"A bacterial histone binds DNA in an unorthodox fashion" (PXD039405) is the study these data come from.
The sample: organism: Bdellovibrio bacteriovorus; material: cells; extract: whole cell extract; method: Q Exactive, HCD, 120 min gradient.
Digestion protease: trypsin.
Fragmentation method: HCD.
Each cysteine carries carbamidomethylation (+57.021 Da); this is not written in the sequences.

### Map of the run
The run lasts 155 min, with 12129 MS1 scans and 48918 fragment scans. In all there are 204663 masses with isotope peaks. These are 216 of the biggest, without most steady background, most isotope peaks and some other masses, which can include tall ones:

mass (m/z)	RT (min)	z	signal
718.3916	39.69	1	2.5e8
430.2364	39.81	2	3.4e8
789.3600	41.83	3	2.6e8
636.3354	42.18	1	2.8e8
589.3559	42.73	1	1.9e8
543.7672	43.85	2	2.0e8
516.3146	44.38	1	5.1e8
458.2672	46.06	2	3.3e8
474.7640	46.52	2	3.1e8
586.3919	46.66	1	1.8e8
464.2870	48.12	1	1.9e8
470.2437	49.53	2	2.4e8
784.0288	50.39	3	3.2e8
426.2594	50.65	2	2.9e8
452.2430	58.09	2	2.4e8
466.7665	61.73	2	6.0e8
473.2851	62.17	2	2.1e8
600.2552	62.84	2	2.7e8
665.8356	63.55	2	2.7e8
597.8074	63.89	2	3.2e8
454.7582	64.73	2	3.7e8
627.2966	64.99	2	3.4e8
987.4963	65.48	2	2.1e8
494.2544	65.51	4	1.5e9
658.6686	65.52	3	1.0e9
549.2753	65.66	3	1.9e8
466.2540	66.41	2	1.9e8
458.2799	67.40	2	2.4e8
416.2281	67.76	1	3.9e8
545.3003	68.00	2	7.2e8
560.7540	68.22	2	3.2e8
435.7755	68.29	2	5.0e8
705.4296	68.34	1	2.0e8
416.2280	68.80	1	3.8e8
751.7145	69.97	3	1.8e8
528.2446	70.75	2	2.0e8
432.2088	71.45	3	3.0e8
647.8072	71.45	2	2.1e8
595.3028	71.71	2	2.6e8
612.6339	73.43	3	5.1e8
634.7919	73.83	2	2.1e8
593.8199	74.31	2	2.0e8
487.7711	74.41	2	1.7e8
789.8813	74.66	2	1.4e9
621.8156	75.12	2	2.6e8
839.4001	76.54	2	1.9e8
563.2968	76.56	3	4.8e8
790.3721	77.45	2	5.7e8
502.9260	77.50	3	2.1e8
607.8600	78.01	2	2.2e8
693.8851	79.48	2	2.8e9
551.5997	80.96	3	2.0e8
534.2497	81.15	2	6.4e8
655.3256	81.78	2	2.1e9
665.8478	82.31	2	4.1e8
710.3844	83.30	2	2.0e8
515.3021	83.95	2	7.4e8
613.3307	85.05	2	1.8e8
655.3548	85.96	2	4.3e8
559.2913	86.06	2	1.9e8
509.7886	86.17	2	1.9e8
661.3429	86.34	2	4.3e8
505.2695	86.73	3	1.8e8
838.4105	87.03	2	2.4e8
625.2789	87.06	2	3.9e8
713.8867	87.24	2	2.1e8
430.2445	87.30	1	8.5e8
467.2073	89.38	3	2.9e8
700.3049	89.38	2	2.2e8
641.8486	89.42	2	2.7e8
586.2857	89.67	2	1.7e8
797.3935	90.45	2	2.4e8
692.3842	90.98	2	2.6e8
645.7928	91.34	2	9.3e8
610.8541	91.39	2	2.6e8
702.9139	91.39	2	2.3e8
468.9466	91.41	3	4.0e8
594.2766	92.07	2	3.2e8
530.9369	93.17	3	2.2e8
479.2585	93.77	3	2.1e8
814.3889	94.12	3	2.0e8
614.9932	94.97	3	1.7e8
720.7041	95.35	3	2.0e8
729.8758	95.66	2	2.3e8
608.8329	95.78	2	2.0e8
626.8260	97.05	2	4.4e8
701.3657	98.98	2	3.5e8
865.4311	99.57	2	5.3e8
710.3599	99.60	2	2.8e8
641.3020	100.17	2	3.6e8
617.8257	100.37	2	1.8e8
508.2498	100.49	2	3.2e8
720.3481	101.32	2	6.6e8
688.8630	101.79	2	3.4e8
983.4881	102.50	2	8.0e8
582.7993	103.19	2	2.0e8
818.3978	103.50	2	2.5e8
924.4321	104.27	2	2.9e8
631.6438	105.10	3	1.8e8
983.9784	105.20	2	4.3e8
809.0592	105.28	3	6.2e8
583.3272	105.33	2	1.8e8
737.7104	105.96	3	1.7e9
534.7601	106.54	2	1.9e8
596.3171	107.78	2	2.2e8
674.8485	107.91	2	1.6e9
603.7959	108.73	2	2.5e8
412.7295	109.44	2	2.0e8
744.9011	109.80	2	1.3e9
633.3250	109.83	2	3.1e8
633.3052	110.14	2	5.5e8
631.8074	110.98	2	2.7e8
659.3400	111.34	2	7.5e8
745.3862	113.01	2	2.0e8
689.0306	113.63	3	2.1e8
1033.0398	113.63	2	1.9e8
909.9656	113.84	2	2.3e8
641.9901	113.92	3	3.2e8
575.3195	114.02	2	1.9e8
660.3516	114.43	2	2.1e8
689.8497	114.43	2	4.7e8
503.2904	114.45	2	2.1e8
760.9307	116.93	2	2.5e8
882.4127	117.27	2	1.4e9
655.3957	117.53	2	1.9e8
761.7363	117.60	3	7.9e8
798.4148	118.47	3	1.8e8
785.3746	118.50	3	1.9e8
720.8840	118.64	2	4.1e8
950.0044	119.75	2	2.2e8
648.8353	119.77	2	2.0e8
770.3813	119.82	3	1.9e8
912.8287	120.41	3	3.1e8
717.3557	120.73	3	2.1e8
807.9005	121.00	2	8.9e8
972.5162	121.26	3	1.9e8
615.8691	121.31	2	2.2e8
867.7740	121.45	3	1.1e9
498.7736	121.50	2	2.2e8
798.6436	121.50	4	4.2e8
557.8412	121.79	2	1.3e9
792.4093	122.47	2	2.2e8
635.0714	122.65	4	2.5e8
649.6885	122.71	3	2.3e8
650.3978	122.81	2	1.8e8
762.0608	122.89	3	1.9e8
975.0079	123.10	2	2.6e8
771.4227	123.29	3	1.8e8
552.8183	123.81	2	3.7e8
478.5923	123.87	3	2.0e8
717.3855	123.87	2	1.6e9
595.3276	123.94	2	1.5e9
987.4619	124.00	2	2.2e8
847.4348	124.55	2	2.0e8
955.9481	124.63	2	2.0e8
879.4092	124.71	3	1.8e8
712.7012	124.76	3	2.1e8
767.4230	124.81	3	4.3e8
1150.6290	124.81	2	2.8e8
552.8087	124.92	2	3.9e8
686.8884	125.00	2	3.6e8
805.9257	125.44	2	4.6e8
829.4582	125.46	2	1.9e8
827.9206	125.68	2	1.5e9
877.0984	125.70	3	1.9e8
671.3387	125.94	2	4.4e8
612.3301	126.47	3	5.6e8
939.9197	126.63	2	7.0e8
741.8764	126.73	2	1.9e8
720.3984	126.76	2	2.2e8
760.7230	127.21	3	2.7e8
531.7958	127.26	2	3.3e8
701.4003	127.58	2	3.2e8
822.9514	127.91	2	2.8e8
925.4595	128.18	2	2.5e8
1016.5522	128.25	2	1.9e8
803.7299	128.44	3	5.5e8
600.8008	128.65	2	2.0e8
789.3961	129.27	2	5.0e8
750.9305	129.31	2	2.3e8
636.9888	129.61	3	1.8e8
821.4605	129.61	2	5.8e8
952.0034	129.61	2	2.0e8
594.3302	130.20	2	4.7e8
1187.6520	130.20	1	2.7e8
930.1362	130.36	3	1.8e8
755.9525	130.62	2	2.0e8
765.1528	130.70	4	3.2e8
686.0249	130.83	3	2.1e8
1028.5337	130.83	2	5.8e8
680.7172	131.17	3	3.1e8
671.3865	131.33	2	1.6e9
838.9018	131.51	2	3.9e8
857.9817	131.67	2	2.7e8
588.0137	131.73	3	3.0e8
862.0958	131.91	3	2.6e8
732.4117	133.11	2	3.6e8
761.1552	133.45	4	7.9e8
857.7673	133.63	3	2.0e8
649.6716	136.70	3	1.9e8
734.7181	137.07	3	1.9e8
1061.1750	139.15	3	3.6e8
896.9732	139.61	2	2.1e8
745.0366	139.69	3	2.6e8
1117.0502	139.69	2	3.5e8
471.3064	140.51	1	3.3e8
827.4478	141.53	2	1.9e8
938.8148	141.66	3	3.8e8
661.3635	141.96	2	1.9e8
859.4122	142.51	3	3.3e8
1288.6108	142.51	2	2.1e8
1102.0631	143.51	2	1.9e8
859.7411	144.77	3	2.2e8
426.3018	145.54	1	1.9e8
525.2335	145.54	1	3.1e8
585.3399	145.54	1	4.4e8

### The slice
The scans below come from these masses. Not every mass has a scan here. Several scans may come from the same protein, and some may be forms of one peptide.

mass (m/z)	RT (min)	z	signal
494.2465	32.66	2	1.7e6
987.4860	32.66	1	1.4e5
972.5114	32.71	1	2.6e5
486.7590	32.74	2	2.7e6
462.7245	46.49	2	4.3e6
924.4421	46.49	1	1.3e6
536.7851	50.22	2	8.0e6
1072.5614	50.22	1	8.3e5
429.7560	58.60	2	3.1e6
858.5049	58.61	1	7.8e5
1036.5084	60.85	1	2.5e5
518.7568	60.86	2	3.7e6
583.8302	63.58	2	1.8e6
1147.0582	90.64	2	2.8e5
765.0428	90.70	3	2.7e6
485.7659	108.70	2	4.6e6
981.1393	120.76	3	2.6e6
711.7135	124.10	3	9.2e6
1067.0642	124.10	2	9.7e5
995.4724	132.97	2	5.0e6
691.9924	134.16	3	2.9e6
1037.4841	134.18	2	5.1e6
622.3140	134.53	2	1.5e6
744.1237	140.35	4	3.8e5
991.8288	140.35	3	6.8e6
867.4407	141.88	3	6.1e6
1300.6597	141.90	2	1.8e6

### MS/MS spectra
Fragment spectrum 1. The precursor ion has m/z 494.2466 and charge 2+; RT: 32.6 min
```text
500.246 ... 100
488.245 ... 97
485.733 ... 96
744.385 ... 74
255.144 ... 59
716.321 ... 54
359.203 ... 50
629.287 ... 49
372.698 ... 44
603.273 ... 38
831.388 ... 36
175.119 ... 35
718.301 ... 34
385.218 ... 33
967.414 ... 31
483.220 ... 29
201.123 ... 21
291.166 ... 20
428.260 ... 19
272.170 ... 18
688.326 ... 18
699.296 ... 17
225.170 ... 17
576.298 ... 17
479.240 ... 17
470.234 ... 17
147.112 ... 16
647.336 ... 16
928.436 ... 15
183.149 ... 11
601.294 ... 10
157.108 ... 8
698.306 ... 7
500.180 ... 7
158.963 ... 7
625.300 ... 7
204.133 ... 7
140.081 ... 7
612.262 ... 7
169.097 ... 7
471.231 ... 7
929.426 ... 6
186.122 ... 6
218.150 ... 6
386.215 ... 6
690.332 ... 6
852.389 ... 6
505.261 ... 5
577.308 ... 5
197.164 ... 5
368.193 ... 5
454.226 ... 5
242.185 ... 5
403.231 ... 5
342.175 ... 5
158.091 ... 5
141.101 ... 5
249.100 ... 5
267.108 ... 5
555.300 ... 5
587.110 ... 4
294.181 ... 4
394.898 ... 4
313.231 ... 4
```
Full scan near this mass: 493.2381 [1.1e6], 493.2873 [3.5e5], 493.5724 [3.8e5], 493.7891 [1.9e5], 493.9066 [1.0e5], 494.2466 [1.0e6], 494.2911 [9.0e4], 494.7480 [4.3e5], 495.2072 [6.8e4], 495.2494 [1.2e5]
Sequence: RIDDESPR
Match confidence: firm, 99%
Fragment annotation:
m/z 500.246: b_4
m/z 488.245: y_4
m/z 485.733: precursor-17(2+)
m/z 255.144: y_2-17
m/z 716.321: b_6
m/z 359.203: y_3
m/z 629.287: b_5
m/z 603.273: y_5
m/z 831.388: y_7
m/z 175.119: y_1
m/z 718.301: y_6
m/z 385.218: b_3
m/z 483.220: b_4-17
m/z 272.170: y_2
m/z 688.326: a_6
m/z 699.296: b_6-17
m/z 470.234: y_4-18
m/z 601.294: a_5
m/z 157.108: y_1-18
m/z 698.306: b_6-18
m/z 612.262: b_5-17
m/z 368.193: b_3-17
m/z 342.175: y_3-17
m/z 158.091: y_1-17

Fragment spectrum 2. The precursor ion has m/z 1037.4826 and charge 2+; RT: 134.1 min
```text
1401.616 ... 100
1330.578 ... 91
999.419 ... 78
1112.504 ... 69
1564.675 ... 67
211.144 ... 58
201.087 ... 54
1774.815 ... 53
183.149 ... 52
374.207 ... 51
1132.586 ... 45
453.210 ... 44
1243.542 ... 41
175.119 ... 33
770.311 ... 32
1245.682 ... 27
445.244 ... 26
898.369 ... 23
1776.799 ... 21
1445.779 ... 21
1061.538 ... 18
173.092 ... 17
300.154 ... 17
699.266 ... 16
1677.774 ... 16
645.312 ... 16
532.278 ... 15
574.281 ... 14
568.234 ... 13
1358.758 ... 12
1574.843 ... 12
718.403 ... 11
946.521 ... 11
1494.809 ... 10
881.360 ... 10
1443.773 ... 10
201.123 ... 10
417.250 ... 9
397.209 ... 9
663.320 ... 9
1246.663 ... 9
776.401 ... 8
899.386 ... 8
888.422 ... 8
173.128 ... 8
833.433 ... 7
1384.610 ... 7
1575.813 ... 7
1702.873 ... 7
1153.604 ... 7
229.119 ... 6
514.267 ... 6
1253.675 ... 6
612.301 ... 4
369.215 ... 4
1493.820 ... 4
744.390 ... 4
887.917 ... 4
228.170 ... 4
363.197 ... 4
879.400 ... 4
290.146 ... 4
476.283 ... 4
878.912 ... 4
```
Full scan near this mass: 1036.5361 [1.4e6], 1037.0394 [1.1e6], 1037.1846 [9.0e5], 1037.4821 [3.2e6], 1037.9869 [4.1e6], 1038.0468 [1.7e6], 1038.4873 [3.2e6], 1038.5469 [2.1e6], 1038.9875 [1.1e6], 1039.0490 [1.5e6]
Sequence: AEVPLYASMLTQAMDYDR
Match confidence: firm, 99%
Fragment annotation:
m/z 1401.616: y_12
m/z 1330.578: y_11
m/z 999.419: y_8
m/z 1112.504: y_9
m/z 1564.675: y_13
m/z 211.144: int(PL)
m/z 201.087: b_2
m/z 1774.815: y_15
m/z 183.149: int(PL-28)
m/z 374.207: int(PLY)
m/z 453.210: y_3
m/z 1243.542: y_10
m/z 175.119: y_1
m/z 770.311: y_6
m/z 445.244: int(PLYA)
m/z 898.369: y_7
m/z 173.092: a_2
m/z 300.154: b_3
m/z 1677.774: y_14
m/z 532.278: int(PLYAS)
m/z 568.234: y_4
m/z 201.123: int(EV-28)
m/z 397.209: b_4
m/z 663.320: int(PLYASM)
m/z 888.422: y_15(2+) iso1
m/z 229.119: int(EV)
m/z 369.215: a_4
m/z 744.390: b_7
m/z 887.917: y_15(2+)
m/z 879.400: y_15-17(2+)
m/z 290.146: y_2
m/z 878.912: y_15-18(2+)

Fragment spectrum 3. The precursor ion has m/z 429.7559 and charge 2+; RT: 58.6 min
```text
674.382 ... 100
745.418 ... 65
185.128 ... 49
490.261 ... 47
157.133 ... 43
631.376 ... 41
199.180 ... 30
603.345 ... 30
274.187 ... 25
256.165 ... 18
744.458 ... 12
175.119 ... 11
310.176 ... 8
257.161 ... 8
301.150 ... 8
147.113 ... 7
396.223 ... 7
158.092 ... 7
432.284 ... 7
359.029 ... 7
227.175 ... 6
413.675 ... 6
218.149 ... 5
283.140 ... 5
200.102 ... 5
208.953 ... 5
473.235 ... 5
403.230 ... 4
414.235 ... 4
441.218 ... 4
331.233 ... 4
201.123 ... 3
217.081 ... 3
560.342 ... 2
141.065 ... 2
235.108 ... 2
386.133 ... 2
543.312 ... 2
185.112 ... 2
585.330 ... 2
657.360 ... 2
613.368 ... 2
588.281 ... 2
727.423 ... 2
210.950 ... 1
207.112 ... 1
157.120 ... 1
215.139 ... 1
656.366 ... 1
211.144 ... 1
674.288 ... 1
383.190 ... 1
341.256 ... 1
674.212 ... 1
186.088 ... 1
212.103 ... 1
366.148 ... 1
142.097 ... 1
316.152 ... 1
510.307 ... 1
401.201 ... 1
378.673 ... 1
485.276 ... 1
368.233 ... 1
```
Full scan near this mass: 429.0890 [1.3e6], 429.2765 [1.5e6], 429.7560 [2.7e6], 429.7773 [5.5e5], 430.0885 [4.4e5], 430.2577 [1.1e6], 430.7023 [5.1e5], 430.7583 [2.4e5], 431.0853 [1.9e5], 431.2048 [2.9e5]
Sequence: IAAISEVR
Match confidence: firm, 99%
Fragment annotation:
m/z 674.382: y_6
m/z 745.418: y_7
m/z 185.128: b_2
m/z 490.261: y_4
m/z 157.133: a_2
m/z 603.345: y_5
m/z 274.187: y_2
m/z 256.165: b_3
m/z 175.119: y_1
m/z 257.161: y_2-17
m/z 158.092: y_1-17
m/z 473.235: y_4-17
m/z 403.230: y_3
m/z 201.123: int(IS)
m/z 217.081: int(SE)
m/z 657.360: y_6-17
m/z 656.366: y_6-18
m/z 316.152: int(SEV)
m/z 401.201: int(AISE)

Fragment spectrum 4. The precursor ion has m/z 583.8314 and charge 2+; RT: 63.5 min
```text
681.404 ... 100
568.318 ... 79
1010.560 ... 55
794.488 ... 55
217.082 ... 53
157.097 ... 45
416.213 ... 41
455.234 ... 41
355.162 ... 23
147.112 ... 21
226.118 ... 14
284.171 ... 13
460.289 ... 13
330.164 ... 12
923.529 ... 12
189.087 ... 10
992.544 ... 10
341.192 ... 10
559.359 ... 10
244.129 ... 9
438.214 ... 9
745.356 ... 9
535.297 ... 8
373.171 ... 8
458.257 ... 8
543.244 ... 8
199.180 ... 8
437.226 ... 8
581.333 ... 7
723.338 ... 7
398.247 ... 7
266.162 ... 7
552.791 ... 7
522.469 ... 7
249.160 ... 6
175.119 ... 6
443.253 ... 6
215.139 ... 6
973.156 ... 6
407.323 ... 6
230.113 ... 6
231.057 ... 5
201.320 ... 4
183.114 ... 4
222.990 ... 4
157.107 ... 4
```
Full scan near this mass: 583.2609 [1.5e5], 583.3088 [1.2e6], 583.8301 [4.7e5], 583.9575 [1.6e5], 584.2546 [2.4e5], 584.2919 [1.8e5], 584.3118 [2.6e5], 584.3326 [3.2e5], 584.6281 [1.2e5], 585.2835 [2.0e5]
Sequence: GVSEILINGHK
Match confidence: firm, 99%
Fragment annotation:
m/z 681.404: y_6
m/z 568.318: y_5
m/z 1010.560: y_9
m/z 794.488: y_7
m/z 217.082: int(SE)
m/z 157.097: b_2
m/z 455.234: y_4
m/z 355.162: b_4-18
m/z 147.112: y_1
m/z 226.118: b_3-18
m/z 284.171: y_2
m/z 330.164: int(SEI)
m/z 923.529: y_8
m/z 189.087: int(SE-28)
m/z 992.544: y_9-18
m/z 341.192: y_3
m/z 244.129: b_3
m/z 373.171: b_4
m/z 437.226: y_4-18
m/z 581.333: b_6-18
m/z 266.162: y_2-18
m/z 443.253: int(SEIL)

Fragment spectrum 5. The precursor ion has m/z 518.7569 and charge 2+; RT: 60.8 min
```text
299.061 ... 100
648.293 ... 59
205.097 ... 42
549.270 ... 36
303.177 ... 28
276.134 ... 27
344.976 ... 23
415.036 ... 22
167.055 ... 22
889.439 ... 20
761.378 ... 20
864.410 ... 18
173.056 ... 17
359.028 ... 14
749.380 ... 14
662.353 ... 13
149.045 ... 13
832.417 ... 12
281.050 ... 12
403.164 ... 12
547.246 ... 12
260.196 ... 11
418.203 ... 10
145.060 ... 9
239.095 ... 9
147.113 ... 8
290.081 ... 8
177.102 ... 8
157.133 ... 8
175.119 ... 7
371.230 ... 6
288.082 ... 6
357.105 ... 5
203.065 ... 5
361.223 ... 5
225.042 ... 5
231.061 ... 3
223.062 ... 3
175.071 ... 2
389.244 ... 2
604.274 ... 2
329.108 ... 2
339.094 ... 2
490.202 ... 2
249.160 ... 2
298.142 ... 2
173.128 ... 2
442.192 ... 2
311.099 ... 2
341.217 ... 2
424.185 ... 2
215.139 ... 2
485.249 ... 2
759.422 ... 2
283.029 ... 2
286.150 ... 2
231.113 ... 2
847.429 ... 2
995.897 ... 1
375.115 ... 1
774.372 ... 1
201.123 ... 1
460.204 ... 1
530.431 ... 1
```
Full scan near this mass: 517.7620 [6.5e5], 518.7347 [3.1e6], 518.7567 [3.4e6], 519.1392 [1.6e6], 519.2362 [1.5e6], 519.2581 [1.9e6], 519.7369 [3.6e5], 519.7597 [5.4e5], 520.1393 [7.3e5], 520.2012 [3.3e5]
Sequence: FGAITEDGAR
Match confidence: firm, 99%
Fragment annotation:
m/z 648.293: y_6
m/z 205.097: b_2
m/z 303.177: y_3
m/z 276.134: b_3
m/z 889.439: y_9
m/z 761.378: y_7
m/z 832.417: y_8
m/z 547.246: y_5
m/z 418.203: y_4
m/z 177.102: a_2
m/z 175.119: y_1
m/z 286.150: y_3-17
Probable second peptide in the scan: GDDSICELK (2+, m/z 518.73): y_1 147.113, b_2 173.056, y_2 260.196, b_3 288.082, b_4 375.115, y_4 549.270, y_5 662.353, y_6 749.380, y_7 864.410

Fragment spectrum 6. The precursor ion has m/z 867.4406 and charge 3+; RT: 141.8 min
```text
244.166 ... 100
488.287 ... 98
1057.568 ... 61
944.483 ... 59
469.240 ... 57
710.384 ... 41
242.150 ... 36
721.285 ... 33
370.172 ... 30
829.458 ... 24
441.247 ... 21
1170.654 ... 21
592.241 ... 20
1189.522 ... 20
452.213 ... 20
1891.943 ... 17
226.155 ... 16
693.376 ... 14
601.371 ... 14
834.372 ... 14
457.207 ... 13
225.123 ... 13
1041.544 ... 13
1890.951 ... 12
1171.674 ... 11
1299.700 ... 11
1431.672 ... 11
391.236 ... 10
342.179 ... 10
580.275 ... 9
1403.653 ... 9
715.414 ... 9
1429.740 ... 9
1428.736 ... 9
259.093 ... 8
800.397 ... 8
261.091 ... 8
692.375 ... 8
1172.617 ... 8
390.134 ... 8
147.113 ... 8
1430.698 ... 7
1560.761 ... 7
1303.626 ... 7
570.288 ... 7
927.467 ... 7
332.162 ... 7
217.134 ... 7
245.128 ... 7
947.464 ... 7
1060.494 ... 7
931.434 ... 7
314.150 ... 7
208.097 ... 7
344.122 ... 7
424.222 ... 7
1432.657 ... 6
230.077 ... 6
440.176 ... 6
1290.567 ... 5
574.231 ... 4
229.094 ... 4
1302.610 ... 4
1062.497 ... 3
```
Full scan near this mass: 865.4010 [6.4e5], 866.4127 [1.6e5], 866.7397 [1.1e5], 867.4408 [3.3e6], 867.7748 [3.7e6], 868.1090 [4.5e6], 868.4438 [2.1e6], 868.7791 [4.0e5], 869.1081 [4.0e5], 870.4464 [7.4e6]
Sequence: LQPTGNVPSFMEEIIDNNLPFPK
Match confidence: firm, 99%
Fragment annotation:
m/z 244.166: y_2
m/z 488.287: y_4
m/z 1057.568: y_9
m/z 944.483: y_8
m/z 469.240: int(PTGNV)
m/z 710.384: b_7
m/z 242.150: b_2
m/z 721.285: int(PSFMEE)
m/z 370.172: int(PTGN)
m/z 829.458: y_7
m/z 1170.654: y_10
m/z 592.241: int(PSFME)
m/z 226.155: y_2-18
m/z 601.371: y_5
m/z 457.207: int(IDNN)
m/z 225.123: b_2-17
m/z 1041.544: b_10
m/z 1299.700: y_11
m/z 391.236: y_3
m/z 342.179: int(NNL)
m/z 715.414: y_6
m/z 1429.740: y_12 iso1
m/z 1428.736: y_12
m/z 259.093: int(EE)
m/z 261.091: int(ME)
m/z 692.375: b_7-18
m/z 390.134: int(MEE)
m/z 147.113: y_1
m/z 927.467: y_8-17
m/z 332.162: int(PSF)
m/z 217.134: int(PF-28)
m/z 245.128: int(PF)
m/z 314.150: int(PSF-18)
m/z 344.122: int(DNN)
m/z 230.077: int(DN)
m/z 229.094: int(NN)

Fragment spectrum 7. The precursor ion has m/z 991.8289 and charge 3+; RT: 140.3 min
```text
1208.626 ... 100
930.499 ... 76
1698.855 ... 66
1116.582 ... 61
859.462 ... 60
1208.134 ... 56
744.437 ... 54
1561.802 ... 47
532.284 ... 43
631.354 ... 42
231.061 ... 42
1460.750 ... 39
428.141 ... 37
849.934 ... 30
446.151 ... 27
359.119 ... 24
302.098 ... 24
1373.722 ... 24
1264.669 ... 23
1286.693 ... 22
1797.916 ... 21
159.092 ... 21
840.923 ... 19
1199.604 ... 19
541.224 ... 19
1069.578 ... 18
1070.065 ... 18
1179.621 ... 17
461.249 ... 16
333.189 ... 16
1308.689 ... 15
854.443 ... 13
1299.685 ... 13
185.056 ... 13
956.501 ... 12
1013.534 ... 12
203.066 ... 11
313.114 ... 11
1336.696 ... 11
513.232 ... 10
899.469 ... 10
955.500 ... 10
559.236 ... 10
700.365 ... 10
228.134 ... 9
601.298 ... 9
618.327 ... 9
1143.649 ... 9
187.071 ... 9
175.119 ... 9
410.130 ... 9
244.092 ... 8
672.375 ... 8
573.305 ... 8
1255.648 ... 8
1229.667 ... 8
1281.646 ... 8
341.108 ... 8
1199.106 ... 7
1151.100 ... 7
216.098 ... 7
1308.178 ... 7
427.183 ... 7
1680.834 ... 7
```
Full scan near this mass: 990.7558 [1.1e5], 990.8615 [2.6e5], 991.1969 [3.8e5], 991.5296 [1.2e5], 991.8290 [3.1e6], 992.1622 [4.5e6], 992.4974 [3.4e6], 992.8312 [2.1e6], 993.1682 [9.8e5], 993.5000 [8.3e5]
Sequence: DDAGSLGGYLNLVHTSSGLWADIVAQGTR
Match confidence: firm, 99%
Fragment annotation:
m/z 1208.626: y_23(2+) iso1
m/z 930.499: y_9
m/z 1698.855: y_16
m/z 1116.582: y_10
m/z 859.462: y_8
m/z 1208.134: y_23(2+)
m/z 744.437: y_7
m/z 1561.802: y_15
m/z 532.284: y_5
m/z 631.354: y_6
m/z 231.061: b_2
m/z 1460.750: y_14
m/z 428.141: b_5-18
m/z 849.934: y_16(2+)
m/z 446.151: b_5
m/z 359.119: b_4
m/z 302.098: b_3
m/z 1373.722: y_13
m/z 1264.669: y_24(2+)
m/z 1286.693: y_12
m/z 1797.916: y_17
m/z 159.092: immonium W
m/z 840.923: y_16-18(2+)
m/z 1199.604: y_23-17(2+)
m/z 541.224: b_6-18
m/z 1069.578: y_20(2+)
m/z 1179.621: y_22(2+)
m/z 461.249: y_4
m/z 333.189: y_3
m/z 1308.689: y_25(2+) iso1
m/z 1299.685: y_25-17(2+)
m/z 203.066: a_2
m/z 1336.696: y_26(2+)
m/z 899.469: y_17(2+)
m/z 559.236: b_6
m/z 228.134: int(LN)
m/z 187.071: int(DA)
m/z 175.119: y_1
m/z 244.092: int(DAG)
m/z 1255.648: y_24-18(2+)
m/z 1229.667: y_11
m/z 341.108: b_4-18
m/z 1199.106: y_23-18(2+)
m/z 1151.100: y_21(2+)
m/z 216.098: int(AGS)
m/z 1308.178: y_25(2+)
m/z 1680.834: y_16-18

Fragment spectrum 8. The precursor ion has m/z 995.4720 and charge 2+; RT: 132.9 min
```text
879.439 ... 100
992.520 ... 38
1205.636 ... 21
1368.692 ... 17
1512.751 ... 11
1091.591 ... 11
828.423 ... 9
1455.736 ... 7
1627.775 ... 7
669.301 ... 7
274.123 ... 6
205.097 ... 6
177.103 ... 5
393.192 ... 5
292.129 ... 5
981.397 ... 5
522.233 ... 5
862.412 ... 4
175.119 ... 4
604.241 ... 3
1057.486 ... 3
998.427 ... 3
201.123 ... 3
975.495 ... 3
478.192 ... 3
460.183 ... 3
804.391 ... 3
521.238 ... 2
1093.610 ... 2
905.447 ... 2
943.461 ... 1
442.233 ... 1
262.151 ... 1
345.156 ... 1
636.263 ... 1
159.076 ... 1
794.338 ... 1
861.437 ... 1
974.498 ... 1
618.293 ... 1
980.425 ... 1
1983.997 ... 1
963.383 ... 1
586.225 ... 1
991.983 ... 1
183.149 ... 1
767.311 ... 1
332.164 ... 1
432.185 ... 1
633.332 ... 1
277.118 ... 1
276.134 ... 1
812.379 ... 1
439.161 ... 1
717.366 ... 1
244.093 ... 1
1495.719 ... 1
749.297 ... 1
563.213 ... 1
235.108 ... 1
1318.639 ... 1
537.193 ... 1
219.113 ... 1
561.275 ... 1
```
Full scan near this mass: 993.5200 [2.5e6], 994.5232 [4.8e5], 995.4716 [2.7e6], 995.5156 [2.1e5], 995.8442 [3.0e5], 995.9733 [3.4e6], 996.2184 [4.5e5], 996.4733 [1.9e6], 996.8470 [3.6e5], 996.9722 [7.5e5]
Sequence: GFSADGSYNVIPIFEMSR
Match confidence: firm, 99%
Fragment annotation:
m/z 879.439: y_7
m/z 992.520: y_8
m/z 1205.636: y_10
m/z 1368.692: y_11
m/z 1512.751: y_13
m/z 1091.591: y_9
m/z 1455.736: y_12
m/z 1627.775: y_14
m/z 669.301: y_5
m/z 205.097: b_2
m/z 177.103: a_2
m/z 393.192: y_3
m/z 292.129: b_3
m/z 981.397: b_10-17
m/z 522.233: y_4
m/z 862.412: y_7-17
m/z 175.119: y_1
m/z 604.241: b_7-18
m/z 998.427: b_10
m/z 975.495: y_8-17
m/z 478.192: b_5
m/z 460.183: b_5-18
m/z 262.151: y_2
m/z 345.156: b_4-18
m/z 159.076: int(SA)
m/z 861.437: y_7-18
m/z 618.293: int(PIFEM)
m/z 277.118: int(FE)
m/z 244.093: int(ADG)
m/z 1495.719: y_13-17
m/z 235.108: int(FS)

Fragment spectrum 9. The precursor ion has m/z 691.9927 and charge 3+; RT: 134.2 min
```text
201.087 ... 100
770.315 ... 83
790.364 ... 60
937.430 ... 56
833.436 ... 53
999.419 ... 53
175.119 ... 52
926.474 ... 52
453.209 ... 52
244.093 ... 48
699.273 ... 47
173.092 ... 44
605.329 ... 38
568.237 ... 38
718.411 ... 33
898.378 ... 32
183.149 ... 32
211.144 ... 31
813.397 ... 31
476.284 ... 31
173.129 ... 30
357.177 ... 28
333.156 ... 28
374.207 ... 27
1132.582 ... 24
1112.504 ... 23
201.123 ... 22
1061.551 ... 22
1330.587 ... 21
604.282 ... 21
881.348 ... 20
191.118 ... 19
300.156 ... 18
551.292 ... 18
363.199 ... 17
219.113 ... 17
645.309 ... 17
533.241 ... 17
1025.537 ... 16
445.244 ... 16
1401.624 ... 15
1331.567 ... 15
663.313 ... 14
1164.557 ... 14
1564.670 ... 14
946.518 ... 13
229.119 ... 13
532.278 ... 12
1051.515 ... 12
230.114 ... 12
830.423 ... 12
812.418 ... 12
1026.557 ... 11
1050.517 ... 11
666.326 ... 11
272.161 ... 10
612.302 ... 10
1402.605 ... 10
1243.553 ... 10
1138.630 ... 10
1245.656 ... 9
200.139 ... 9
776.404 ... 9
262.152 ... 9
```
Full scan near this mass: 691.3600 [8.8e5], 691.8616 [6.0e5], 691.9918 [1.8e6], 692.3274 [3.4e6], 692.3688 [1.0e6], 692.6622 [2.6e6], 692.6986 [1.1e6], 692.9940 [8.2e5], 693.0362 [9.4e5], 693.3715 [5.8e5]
Same neutral mass as scan 2, in a different charge state and at about the same time. Shared peaks include scan 2's y_6, y_7, y_8, y_9, y_10, y_11, y_12 and y_13.
Sequence: AEVPLYASMLTQAMDYDR
Match confidence: firm, 99%
Fragment annotation:
m/z 201.087: b_2
m/z 770.315: y_6
m/z 999.419: y_8
m/z 175.119: y_1
m/z 453.209: y_3
m/z 699.273: y_5
m/z 173.092: a_2
m/z 568.237: y_4
m/z 898.378: y_7
m/z 183.149: int(PL-28)
m/z 211.144: int(PL)
m/z 374.207: int(PLY)
m/z 1112.504: y_9
m/z 201.123: int(EV-28)
m/z 1330.587: y_11
m/z 881.348: y_7-17
m/z 300.156: b_3
m/z 445.244: int(PLYA)
m/z 1401.624: y_12
m/z 663.313: int(PLYASM)
m/z 1564.670: y_13
m/z 229.119: int(EV)
m/z 532.278: int(PLYAS)
m/z 230.114: int(TQ)
m/z 272.161: a_3
m/z 1243.553: y_10

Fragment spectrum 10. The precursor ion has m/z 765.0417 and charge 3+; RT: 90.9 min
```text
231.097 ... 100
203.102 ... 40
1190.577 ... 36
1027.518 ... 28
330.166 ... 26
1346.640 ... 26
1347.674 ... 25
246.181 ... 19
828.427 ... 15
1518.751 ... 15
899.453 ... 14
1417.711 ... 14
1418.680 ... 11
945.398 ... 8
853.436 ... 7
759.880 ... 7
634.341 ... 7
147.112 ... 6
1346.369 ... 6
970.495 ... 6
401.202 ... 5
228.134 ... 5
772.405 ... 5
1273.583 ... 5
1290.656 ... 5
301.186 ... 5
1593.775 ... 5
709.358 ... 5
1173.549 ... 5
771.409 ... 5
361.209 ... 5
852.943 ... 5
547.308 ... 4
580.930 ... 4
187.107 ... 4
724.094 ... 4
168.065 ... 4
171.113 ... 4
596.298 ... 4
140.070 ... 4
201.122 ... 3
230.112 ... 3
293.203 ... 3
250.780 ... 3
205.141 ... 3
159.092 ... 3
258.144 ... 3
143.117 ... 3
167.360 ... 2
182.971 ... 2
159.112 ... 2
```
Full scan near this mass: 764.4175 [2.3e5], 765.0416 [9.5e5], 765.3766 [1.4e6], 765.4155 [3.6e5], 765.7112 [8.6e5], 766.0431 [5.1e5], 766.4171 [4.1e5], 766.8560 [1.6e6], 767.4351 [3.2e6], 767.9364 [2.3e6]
Sequence: TEVAGMSVTAGVYGAAGHSSVDVK
Match confidence: firm, 99%
Fragment annotation:
m/z 231.097: b_2
m/z 203.102: a_2
m/z 1190.577: y_12
m/z 1027.518: y_11
m/z 330.166: b_3
m/z 246.181: y_2
m/z 828.427: y_8
m/z 1518.751: y_16
m/z 899.453: y_9
m/z 1417.711: y_15
m/z 759.880: y_16(2+)
m/z 634.341: y_6
m/z 147.112: y_1
m/z 970.495: y_10
m/z 401.202: b_4
m/z 228.134: int(VAG)
m/z 709.358: y_15(2+)
m/z 1173.549: y_12-17
m/z 771.409: y_7
m/z 361.209: y_3
m/z 547.308: y_5
m/z 187.107: int(SV)
m/z 171.113: int(VA)
m/z 201.122: int(VT)
m/z 230.112: int(TAG)
m/z 143.117: int(VA-28)
m/z 159.112: int(SV-28)

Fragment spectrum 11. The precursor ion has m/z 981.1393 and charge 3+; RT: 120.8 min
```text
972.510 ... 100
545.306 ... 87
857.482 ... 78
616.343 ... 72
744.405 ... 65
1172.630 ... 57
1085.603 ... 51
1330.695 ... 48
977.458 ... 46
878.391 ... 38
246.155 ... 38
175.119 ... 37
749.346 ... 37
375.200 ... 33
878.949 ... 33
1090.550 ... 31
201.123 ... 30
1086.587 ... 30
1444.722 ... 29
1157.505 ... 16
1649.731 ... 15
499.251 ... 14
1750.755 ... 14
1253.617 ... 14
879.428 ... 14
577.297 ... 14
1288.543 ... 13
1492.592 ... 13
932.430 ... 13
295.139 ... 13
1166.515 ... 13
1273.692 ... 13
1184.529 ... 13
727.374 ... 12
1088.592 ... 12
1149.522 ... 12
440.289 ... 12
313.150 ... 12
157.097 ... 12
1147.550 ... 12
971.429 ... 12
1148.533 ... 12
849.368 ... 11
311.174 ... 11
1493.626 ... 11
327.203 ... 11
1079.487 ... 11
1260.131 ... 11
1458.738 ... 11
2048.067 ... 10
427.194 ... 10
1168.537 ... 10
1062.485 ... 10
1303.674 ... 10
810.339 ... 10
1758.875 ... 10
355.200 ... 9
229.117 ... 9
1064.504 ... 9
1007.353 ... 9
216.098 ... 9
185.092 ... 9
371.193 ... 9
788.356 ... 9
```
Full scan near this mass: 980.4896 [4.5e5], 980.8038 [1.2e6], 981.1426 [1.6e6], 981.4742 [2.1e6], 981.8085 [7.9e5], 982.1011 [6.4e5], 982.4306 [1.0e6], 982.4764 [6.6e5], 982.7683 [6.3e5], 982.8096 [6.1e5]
Sequence: VGTSTAGSGMTFSPSQNGTSLDLQAGLEAR isolated at M+1
Match confidence: firm, 99%
Fragment annotation:
m/z 972.510: y_9
m/z 545.306: y_5
m/z 857.482: y_8
m/z 616.343: y_6
m/z 744.405: y_7
m/z 1172.630: y_11
m/z 1085.603: y_10
m/z 1330.695: y_13
m/z 246.155: y_2
m/z 175.119: y_1
m/z 375.200: y_3
m/z 878.949: y_17(2+)
m/z 201.123: int(SL)
m/z 1444.722: y_14
m/z 1649.731: b_18-18
m/z 499.251: b_6-18
m/z 1750.755: b_19-18
m/z 932.430: b_11-18
m/z 295.139: int(PSQ-18)
m/z 1166.515: b_13-18
m/z 1273.692: y_12
m/z 1184.529: b_13
m/z 727.374: y_7-17
m/z 313.150: int(PSQ)
m/z 157.097: b_2
m/z 849.368: b_10
m/z 1079.487: b_12-18
m/z 427.194: int(PSQN)
m/z 229.117: int(LD)
m/z 216.098: int(SQ)
m/z 185.092: int(SP)
m/z 371.193: int(AGLE)

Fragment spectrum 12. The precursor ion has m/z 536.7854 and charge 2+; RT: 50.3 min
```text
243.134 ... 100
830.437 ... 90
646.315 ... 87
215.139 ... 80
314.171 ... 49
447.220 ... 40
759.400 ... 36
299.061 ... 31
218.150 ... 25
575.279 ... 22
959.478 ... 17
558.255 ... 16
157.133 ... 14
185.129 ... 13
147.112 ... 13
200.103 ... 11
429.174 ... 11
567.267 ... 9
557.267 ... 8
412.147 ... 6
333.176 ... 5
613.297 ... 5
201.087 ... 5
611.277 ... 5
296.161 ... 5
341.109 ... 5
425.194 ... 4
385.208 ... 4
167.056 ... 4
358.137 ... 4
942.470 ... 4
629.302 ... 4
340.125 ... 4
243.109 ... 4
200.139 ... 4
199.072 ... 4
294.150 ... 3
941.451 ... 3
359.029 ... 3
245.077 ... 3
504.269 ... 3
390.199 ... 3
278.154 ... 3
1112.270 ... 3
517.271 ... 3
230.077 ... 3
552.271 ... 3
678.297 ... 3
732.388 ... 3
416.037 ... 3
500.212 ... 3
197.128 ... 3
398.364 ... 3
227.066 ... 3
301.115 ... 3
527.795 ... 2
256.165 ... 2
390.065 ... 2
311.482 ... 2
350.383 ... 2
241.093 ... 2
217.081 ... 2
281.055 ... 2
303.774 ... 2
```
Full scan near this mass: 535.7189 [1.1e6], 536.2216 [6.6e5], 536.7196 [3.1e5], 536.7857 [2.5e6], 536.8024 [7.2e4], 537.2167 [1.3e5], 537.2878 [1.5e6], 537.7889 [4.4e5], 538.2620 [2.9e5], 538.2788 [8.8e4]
Sequence: LEALAQGGDAK
Match confidence: firm, 99%
Fragment annotation:
m/z 243.134: b_2
m/z 830.437: y_9
m/z 646.315: y_7
m/z 215.139: a_2
m/z 314.171: b_3
m/z 447.220: y_5
m/z 759.400: y_8
m/z 218.150: y_2
m/z 575.279: y_6
m/z 959.478: y_10
m/z 558.255: y_6-17
m/z 157.133: int(AL-28)
m/z 185.129: int(AL)
m/z 147.112: y_1
m/z 200.103: int(AQ)
m/z 557.267: y_6-18
m/z 333.176: y_3
m/z 201.087: int(EA)
m/z 296.161: b_3-18
m/z 385.208: int(EALA)
m/z 358.137: int(QGGD)
m/z 243.109: int(QGG)
m/z 200.139: y_2-18
m/z 390.199: y_4
m/z 230.077: int(GGD)
m/z 301.115: int(GGDA)
m/z 256.165: int(ALA)

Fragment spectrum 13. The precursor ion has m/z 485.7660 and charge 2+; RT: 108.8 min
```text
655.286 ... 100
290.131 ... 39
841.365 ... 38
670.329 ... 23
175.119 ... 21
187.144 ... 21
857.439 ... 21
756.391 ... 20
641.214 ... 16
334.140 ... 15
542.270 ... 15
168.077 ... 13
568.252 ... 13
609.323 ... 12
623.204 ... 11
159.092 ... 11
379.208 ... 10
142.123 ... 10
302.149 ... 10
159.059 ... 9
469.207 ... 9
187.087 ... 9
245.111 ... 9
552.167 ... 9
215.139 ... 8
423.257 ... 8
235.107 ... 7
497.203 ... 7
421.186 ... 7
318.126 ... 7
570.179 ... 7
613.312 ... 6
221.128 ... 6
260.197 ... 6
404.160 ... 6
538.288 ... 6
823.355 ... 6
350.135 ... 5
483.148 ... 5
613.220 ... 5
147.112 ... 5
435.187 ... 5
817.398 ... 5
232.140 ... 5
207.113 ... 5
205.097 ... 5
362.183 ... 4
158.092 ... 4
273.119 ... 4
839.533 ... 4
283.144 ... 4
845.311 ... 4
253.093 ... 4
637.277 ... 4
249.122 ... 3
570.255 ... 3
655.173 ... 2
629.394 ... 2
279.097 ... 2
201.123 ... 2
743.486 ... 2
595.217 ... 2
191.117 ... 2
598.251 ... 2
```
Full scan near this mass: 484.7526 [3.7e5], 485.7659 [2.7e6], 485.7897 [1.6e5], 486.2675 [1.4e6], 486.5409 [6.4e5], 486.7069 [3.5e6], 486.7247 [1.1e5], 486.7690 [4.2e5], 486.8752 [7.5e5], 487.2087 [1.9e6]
Sequence: ITFADYIK
Match confidence: firm, 99%
Fragment annotation:
m/z 187.144: a_2
m/z 857.439: y_7
m/z 756.391: y_6
m/z 609.323: y_5
m/z 215.139: b_2
m/z 423.257: y_3
m/z 260.197: y_2
m/z 538.288: y_4
m/z 147.112: y_1
Probable second peptide in the scan: MWSFMDR (2+, m/z 486.71): y_1 175.119, b_2 318.126, y_3 421.186, y_4 568.252, y_5 655.286, y_6 841.365

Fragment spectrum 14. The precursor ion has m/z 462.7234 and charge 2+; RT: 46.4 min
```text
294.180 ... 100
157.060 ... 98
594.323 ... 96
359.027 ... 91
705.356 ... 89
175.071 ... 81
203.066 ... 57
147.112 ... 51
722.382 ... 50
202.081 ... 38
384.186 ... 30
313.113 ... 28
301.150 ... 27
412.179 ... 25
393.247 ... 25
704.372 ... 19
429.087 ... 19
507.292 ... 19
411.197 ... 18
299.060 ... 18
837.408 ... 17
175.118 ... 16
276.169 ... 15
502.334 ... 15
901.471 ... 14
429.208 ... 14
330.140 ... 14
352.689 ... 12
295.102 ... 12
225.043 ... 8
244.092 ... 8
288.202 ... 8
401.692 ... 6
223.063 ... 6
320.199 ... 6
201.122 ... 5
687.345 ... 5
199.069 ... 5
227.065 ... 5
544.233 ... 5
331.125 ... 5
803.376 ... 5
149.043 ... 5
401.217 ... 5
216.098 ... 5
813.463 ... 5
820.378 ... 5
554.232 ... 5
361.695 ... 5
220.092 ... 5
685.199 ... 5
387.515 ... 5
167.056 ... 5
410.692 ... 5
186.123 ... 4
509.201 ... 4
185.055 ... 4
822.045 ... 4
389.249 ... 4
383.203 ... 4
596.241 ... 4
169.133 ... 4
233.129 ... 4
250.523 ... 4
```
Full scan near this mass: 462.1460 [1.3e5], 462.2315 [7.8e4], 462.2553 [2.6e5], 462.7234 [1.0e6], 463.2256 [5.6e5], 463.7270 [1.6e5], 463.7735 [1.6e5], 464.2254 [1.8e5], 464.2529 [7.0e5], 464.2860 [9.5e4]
Sequence: SDQSNVFK
Match confidence: firm, 99%
Fragment annotation:
m/z 294.180: y_2
m/z 594.323: y_5
m/z 705.356: y_6-17
m/z 175.071: a_2
m/z 203.066: b_2
m/z 147.112: y_1
m/z 722.382: y_6
m/z 202.081: int(SN)
m/z 313.113: b_3-18
m/z 301.150: int(SNV)
m/z 393.247: y_3
m/z 704.372: y_6-18
m/z 507.292: y_4
m/z 837.408: y_7
m/z 276.169: y_2-18
m/z 429.208: int(QSNV)
m/z 330.140: int(QSN)
m/z 352.689: y_6-18(2+)
m/z 244.092: int(DQ)
m/z 331.125: b_3
m/z 216.098: int(QS)
m/z 820.378: y_7-17
m/z 361.695: y_6(2+)
m/z 410.692: y_7-17(2+)
m/z 185.055: b_2-18

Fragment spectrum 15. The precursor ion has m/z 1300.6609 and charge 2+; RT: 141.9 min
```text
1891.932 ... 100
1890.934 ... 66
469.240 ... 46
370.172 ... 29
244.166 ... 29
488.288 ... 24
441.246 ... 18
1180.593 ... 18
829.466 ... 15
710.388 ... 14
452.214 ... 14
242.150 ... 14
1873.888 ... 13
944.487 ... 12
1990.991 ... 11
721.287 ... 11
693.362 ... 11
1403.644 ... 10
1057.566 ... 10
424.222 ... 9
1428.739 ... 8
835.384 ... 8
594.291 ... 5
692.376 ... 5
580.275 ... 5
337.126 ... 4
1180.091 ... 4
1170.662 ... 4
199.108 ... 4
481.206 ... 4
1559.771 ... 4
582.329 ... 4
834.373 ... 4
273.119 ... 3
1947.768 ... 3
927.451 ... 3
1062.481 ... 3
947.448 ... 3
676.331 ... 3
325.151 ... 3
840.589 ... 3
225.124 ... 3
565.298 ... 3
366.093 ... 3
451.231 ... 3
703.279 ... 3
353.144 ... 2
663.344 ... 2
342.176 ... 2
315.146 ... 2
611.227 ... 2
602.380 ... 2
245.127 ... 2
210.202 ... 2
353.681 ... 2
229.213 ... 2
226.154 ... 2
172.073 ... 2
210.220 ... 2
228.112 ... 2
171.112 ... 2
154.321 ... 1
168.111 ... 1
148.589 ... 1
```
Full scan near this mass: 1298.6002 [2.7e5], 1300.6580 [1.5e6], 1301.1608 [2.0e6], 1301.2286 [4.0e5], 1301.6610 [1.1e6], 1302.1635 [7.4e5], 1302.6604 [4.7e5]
The same neutral mass as scan 6, in a different charge state and at about the same time. Recurring here: scan 6's b_7, y_2, y_4, y_7, y_8, y_9, y_10 and y_12.
Sequence: LQPTGNVPSFMEEIIDNNLPFPK
Match confidence: good, 90%
Fragment annotation:
m/z 1891.932: y_16 iso1
m/z 1890.934: y_16
m/z 469.240: int(PTGNV)
m/z 370.172: int(PTGN)
m/z 244.166: y_2
m/z 488.288: y_4
m/z 829.466: y_7
m/z 710.388: b_7
m/z 242.150: b_2
m/z 1873.888: y_16-17
m/z 944.487: y_8
m/z 721.287: int(PSFMEE)
m/z 693.362: b_7-17
m/z 1057.566: y_9
m/z 1428.739: y_12
m/z 594.291: b_6-17
m/z 692.376: b_7-18
m/z 1180.091: y_21(2+)
m/z 1170.662: y_10
m/z 1559.771: y_13
m/z 273.119: int(TGN)
m/z 927.451: y_8-17
m/z 225.124: b_2-17
m/z 342.176: int(NNL)
m/z 226.154: y_2-18

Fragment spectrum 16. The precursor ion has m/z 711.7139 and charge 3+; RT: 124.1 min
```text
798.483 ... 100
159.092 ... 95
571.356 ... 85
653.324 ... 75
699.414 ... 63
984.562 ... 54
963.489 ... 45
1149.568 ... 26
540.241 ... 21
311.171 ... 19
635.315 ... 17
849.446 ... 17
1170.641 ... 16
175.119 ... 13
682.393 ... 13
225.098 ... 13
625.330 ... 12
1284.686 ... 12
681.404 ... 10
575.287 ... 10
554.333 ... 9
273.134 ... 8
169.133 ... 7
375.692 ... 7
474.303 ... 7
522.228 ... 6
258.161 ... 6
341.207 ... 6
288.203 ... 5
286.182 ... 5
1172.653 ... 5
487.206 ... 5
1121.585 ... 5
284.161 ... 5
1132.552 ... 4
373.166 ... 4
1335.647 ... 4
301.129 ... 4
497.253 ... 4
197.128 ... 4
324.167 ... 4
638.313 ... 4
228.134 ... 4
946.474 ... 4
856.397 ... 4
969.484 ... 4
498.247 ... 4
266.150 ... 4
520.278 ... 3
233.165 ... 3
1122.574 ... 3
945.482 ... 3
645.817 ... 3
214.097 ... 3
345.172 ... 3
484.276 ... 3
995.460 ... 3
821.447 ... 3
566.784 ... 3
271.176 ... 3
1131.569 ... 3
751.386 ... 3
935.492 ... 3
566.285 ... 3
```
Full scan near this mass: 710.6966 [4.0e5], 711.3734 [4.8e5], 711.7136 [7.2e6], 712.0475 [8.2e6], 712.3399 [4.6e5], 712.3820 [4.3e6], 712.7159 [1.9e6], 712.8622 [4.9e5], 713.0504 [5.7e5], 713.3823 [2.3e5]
Sequence: HSVSELPVNWWVQPSVIR
Match confidence: firm, 99%
Fragment annotation:
m/z 798.483: y_7
m/z 159.092: immonium W
m/z 571.356: y_5
m/z 653.324: b_6
m/z 699.414: y_6
m/z 984.562: y_8
m/z 963.489: b_9
m/z 1149.568: b_10
m/z 540.241: b_5
m/z 311.171: int(PVN)
m/z 635.315: b_6-18
m/z 849.446: b_8
m/z 1170.641: y_9
m/z 175.119: y_1
m/z 682.393: y_6-17
m/z 225.098: b_2
m/z 625.330: a_6
m/z 1284.686: y_10
m/z 681.404: y_6-18
m/z 575.287: b_10(2+)
m/z 554.333: y_5-17
m/z 273.134: int(NW-28)
m/z 169.133: int(PV-28)
m/z 375.692: b_7(2+)
m/z 474.303: y_4
m/z 522.228: b_5-18
m/z 341.207: y_6-18(2+)
m/z 288.203: y_2
m/z 286.182: y_5(2+)
m/z 487.206: int(NWW)
m/z 284.161: int(PSV)
m/z 373.166: int(WW)
m/z 1335.647: b_11
m/z 301.129: int(NW)
m/z 497.253: int(PVNW)
m/z 197.128: int(PV)
m/z 324.167: b_3
m/z 228.134: int(VQ)
m/z 266.150: int(PSV-18)
m/z 945.482: b_9-18
m/z 345.172: int(WW-28)
m/z 484.276: y_8-17(2+)
m/z 821.447: a_8
m/z 566.784: b_10-18(2+) iso1
m/z 271.176: y_2-17
m/z 935.492: a_9
m/z 566.285: b_10-18(2+)

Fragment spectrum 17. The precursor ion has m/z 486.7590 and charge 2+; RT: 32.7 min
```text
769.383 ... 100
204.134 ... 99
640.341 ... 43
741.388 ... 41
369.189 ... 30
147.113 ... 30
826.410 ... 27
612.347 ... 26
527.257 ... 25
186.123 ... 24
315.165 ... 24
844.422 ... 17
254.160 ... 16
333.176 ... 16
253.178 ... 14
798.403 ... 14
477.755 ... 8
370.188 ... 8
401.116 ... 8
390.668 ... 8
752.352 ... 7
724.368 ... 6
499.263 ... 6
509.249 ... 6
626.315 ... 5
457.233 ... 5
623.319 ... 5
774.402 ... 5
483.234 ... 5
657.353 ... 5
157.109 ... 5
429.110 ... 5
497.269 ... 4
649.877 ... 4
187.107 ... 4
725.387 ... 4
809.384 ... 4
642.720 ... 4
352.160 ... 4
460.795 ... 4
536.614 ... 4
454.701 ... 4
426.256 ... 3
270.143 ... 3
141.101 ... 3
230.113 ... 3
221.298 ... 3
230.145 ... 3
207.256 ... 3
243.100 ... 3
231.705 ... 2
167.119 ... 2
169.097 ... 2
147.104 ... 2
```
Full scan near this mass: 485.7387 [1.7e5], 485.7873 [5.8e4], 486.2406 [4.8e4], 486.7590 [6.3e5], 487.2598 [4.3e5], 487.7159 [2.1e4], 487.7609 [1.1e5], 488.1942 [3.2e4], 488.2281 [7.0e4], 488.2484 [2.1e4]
Sequence: RPDGTLEGK
Match confidence: firm, 99%
Fragment annotation:
m/z 769.383: b_7
m/z 204.134: y_2
m/z 640.341: b_6
m/z 741.388: a_7
m/z 369.189: b_3
m/z 147.113: y_1
m/z 826.410: b_8
m/z 612.347: a_6
m/z 527.257: b_5
m/z 186.123: y_2-18
m/z 315.165: y_3-18
m/z 254.160: b_2
m/z 333.176: y_3
m/z 798.403: y_8-18
m/z 477.755: precursor-18(2+)
m/z 752.352: b_7-17
m/z 499.263: a_5
m/z 509.249: b_5-18
m/z 623.319: b_6-17
m/z 187.107: y_2-17
m/z 809.384: b_8-17
m/z 352.160: b_3-17

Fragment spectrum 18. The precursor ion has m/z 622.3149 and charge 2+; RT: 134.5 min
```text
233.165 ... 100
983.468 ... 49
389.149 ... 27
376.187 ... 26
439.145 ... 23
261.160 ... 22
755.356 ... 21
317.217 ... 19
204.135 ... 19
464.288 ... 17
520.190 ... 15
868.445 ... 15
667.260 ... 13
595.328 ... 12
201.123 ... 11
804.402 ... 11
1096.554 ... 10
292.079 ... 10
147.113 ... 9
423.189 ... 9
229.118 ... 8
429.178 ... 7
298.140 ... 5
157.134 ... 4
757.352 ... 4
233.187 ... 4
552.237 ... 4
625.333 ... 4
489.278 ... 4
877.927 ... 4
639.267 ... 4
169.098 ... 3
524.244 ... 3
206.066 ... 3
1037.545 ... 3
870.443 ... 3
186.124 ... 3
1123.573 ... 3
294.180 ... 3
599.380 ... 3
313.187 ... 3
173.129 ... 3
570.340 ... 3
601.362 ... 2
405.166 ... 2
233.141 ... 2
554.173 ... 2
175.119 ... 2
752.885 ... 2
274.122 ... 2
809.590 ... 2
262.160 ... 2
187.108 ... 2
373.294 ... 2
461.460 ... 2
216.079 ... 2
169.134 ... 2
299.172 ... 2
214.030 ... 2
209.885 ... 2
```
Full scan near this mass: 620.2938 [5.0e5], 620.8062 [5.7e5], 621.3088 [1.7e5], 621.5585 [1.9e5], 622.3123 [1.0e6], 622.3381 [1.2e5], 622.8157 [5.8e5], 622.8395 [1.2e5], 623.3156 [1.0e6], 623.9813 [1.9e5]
Sequence: FLDICMFLGK
Match confidence: firm, 99%
Fragment annotation:
m/z 233.165: a_2
m/z 983.468: y_8
m/z 389.149: int(DIC)
m/z 376.187: b_3
m/z 439.145: int(CMF)
m/z 261.160: b_2
m/z 755.356: y_6
m/z 317.217: y_3
m/z 204.135: y_2
m/z 464.288: y_4
m/z 520.190: int(DICM)
m/z 868.445: y_7
m/z 595.328: y_5
m/z 201.123: int(LD-28)
m/z 1096.554: y_9
m/z 292.079: int(CM)
m/z 147.113: y_1
m/z 229.118: int(LD)
m/z 489.278: b_4
m/z 186.124: y_2-18
m/z 405.166: int(ICM)
m/z 274.122: int(IC)
m/z 187.108: y_2-17

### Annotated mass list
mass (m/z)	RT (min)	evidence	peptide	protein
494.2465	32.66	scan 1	RIDDESPR	cpaF
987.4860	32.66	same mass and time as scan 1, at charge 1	RIDDESPR	cpaF
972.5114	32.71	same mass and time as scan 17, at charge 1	RPDGTLEGK	cpaF
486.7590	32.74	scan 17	RPDGTLEGK	cpaF
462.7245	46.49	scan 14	SDQSNVFK	cpaF
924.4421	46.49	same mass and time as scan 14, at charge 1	SDQSNVFK	cpaF
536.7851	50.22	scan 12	LEALAQGGDAK	cpaF
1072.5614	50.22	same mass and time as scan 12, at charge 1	LEALAQGGDAK	cpaF
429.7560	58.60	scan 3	IAAISEVR	cpaF
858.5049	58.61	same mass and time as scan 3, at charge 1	IAAISEVR	cpaF
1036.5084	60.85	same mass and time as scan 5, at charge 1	FGAITEDGAR	cpaF
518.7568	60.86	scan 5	FGAITEDGAR	cpaF
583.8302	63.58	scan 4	GVSEILINGHK	cpaF
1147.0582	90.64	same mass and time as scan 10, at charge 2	TEVAGMSVTAGVYGAAGHSSVDVK	flu
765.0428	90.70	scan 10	TEVAGMSVTAGVYGAAGHSSVDVK	flu
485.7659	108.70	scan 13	ITFADYIK	cpaF
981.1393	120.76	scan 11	VGTSTAGSGMTFSPSQNGTSLDLQAGLEAR isolated at M+1	flu
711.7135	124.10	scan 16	HSVSELPVNWWVQPSVIR	flu
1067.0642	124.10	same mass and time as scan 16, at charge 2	HSVSELPVNWWVQPSVIR	flu
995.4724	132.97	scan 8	GFSADGSYNVIPIFEMSR	cpaF
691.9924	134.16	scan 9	AEVPLYASMLTQAMDYDR	flu
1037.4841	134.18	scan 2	AEVPLYASMLTQAMDYDR	flu
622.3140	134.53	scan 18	FLDICMFLGK	cpaF
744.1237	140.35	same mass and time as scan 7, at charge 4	DDAGSLGGYLNLVHTSSGLWADIVAQGTR	flu
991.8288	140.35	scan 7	DDAGSLGGYLNLVHTSSGLWADIVAQGTR	flu
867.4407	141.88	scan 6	LQPTGNVPSFMEEIIDNNLPFPK	cpaF
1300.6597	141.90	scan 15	LQPTGNVPSFMEEIIDNNLPFPK	cpaF

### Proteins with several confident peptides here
- Scans 1, 3, 4, 5, 6, 8, 12, 13, 14, 15, 17 and 18: 11 peptides of CpaF protein (cpaF, Q6MPQ4). These scans cover residues 2-9, 27-37, 74-81, 116-143, 261-271, 301-326 and 330-361 of its 368 residues.
- Scans 2, 7, 9, 10, 11 and 16: 5 peptides of Antigen 43 (flu, P39180, Escherichia coli). These scans cover residues 708-725, 785-808, 820-848, 948-965 and 975-1004 of its 1039 residues.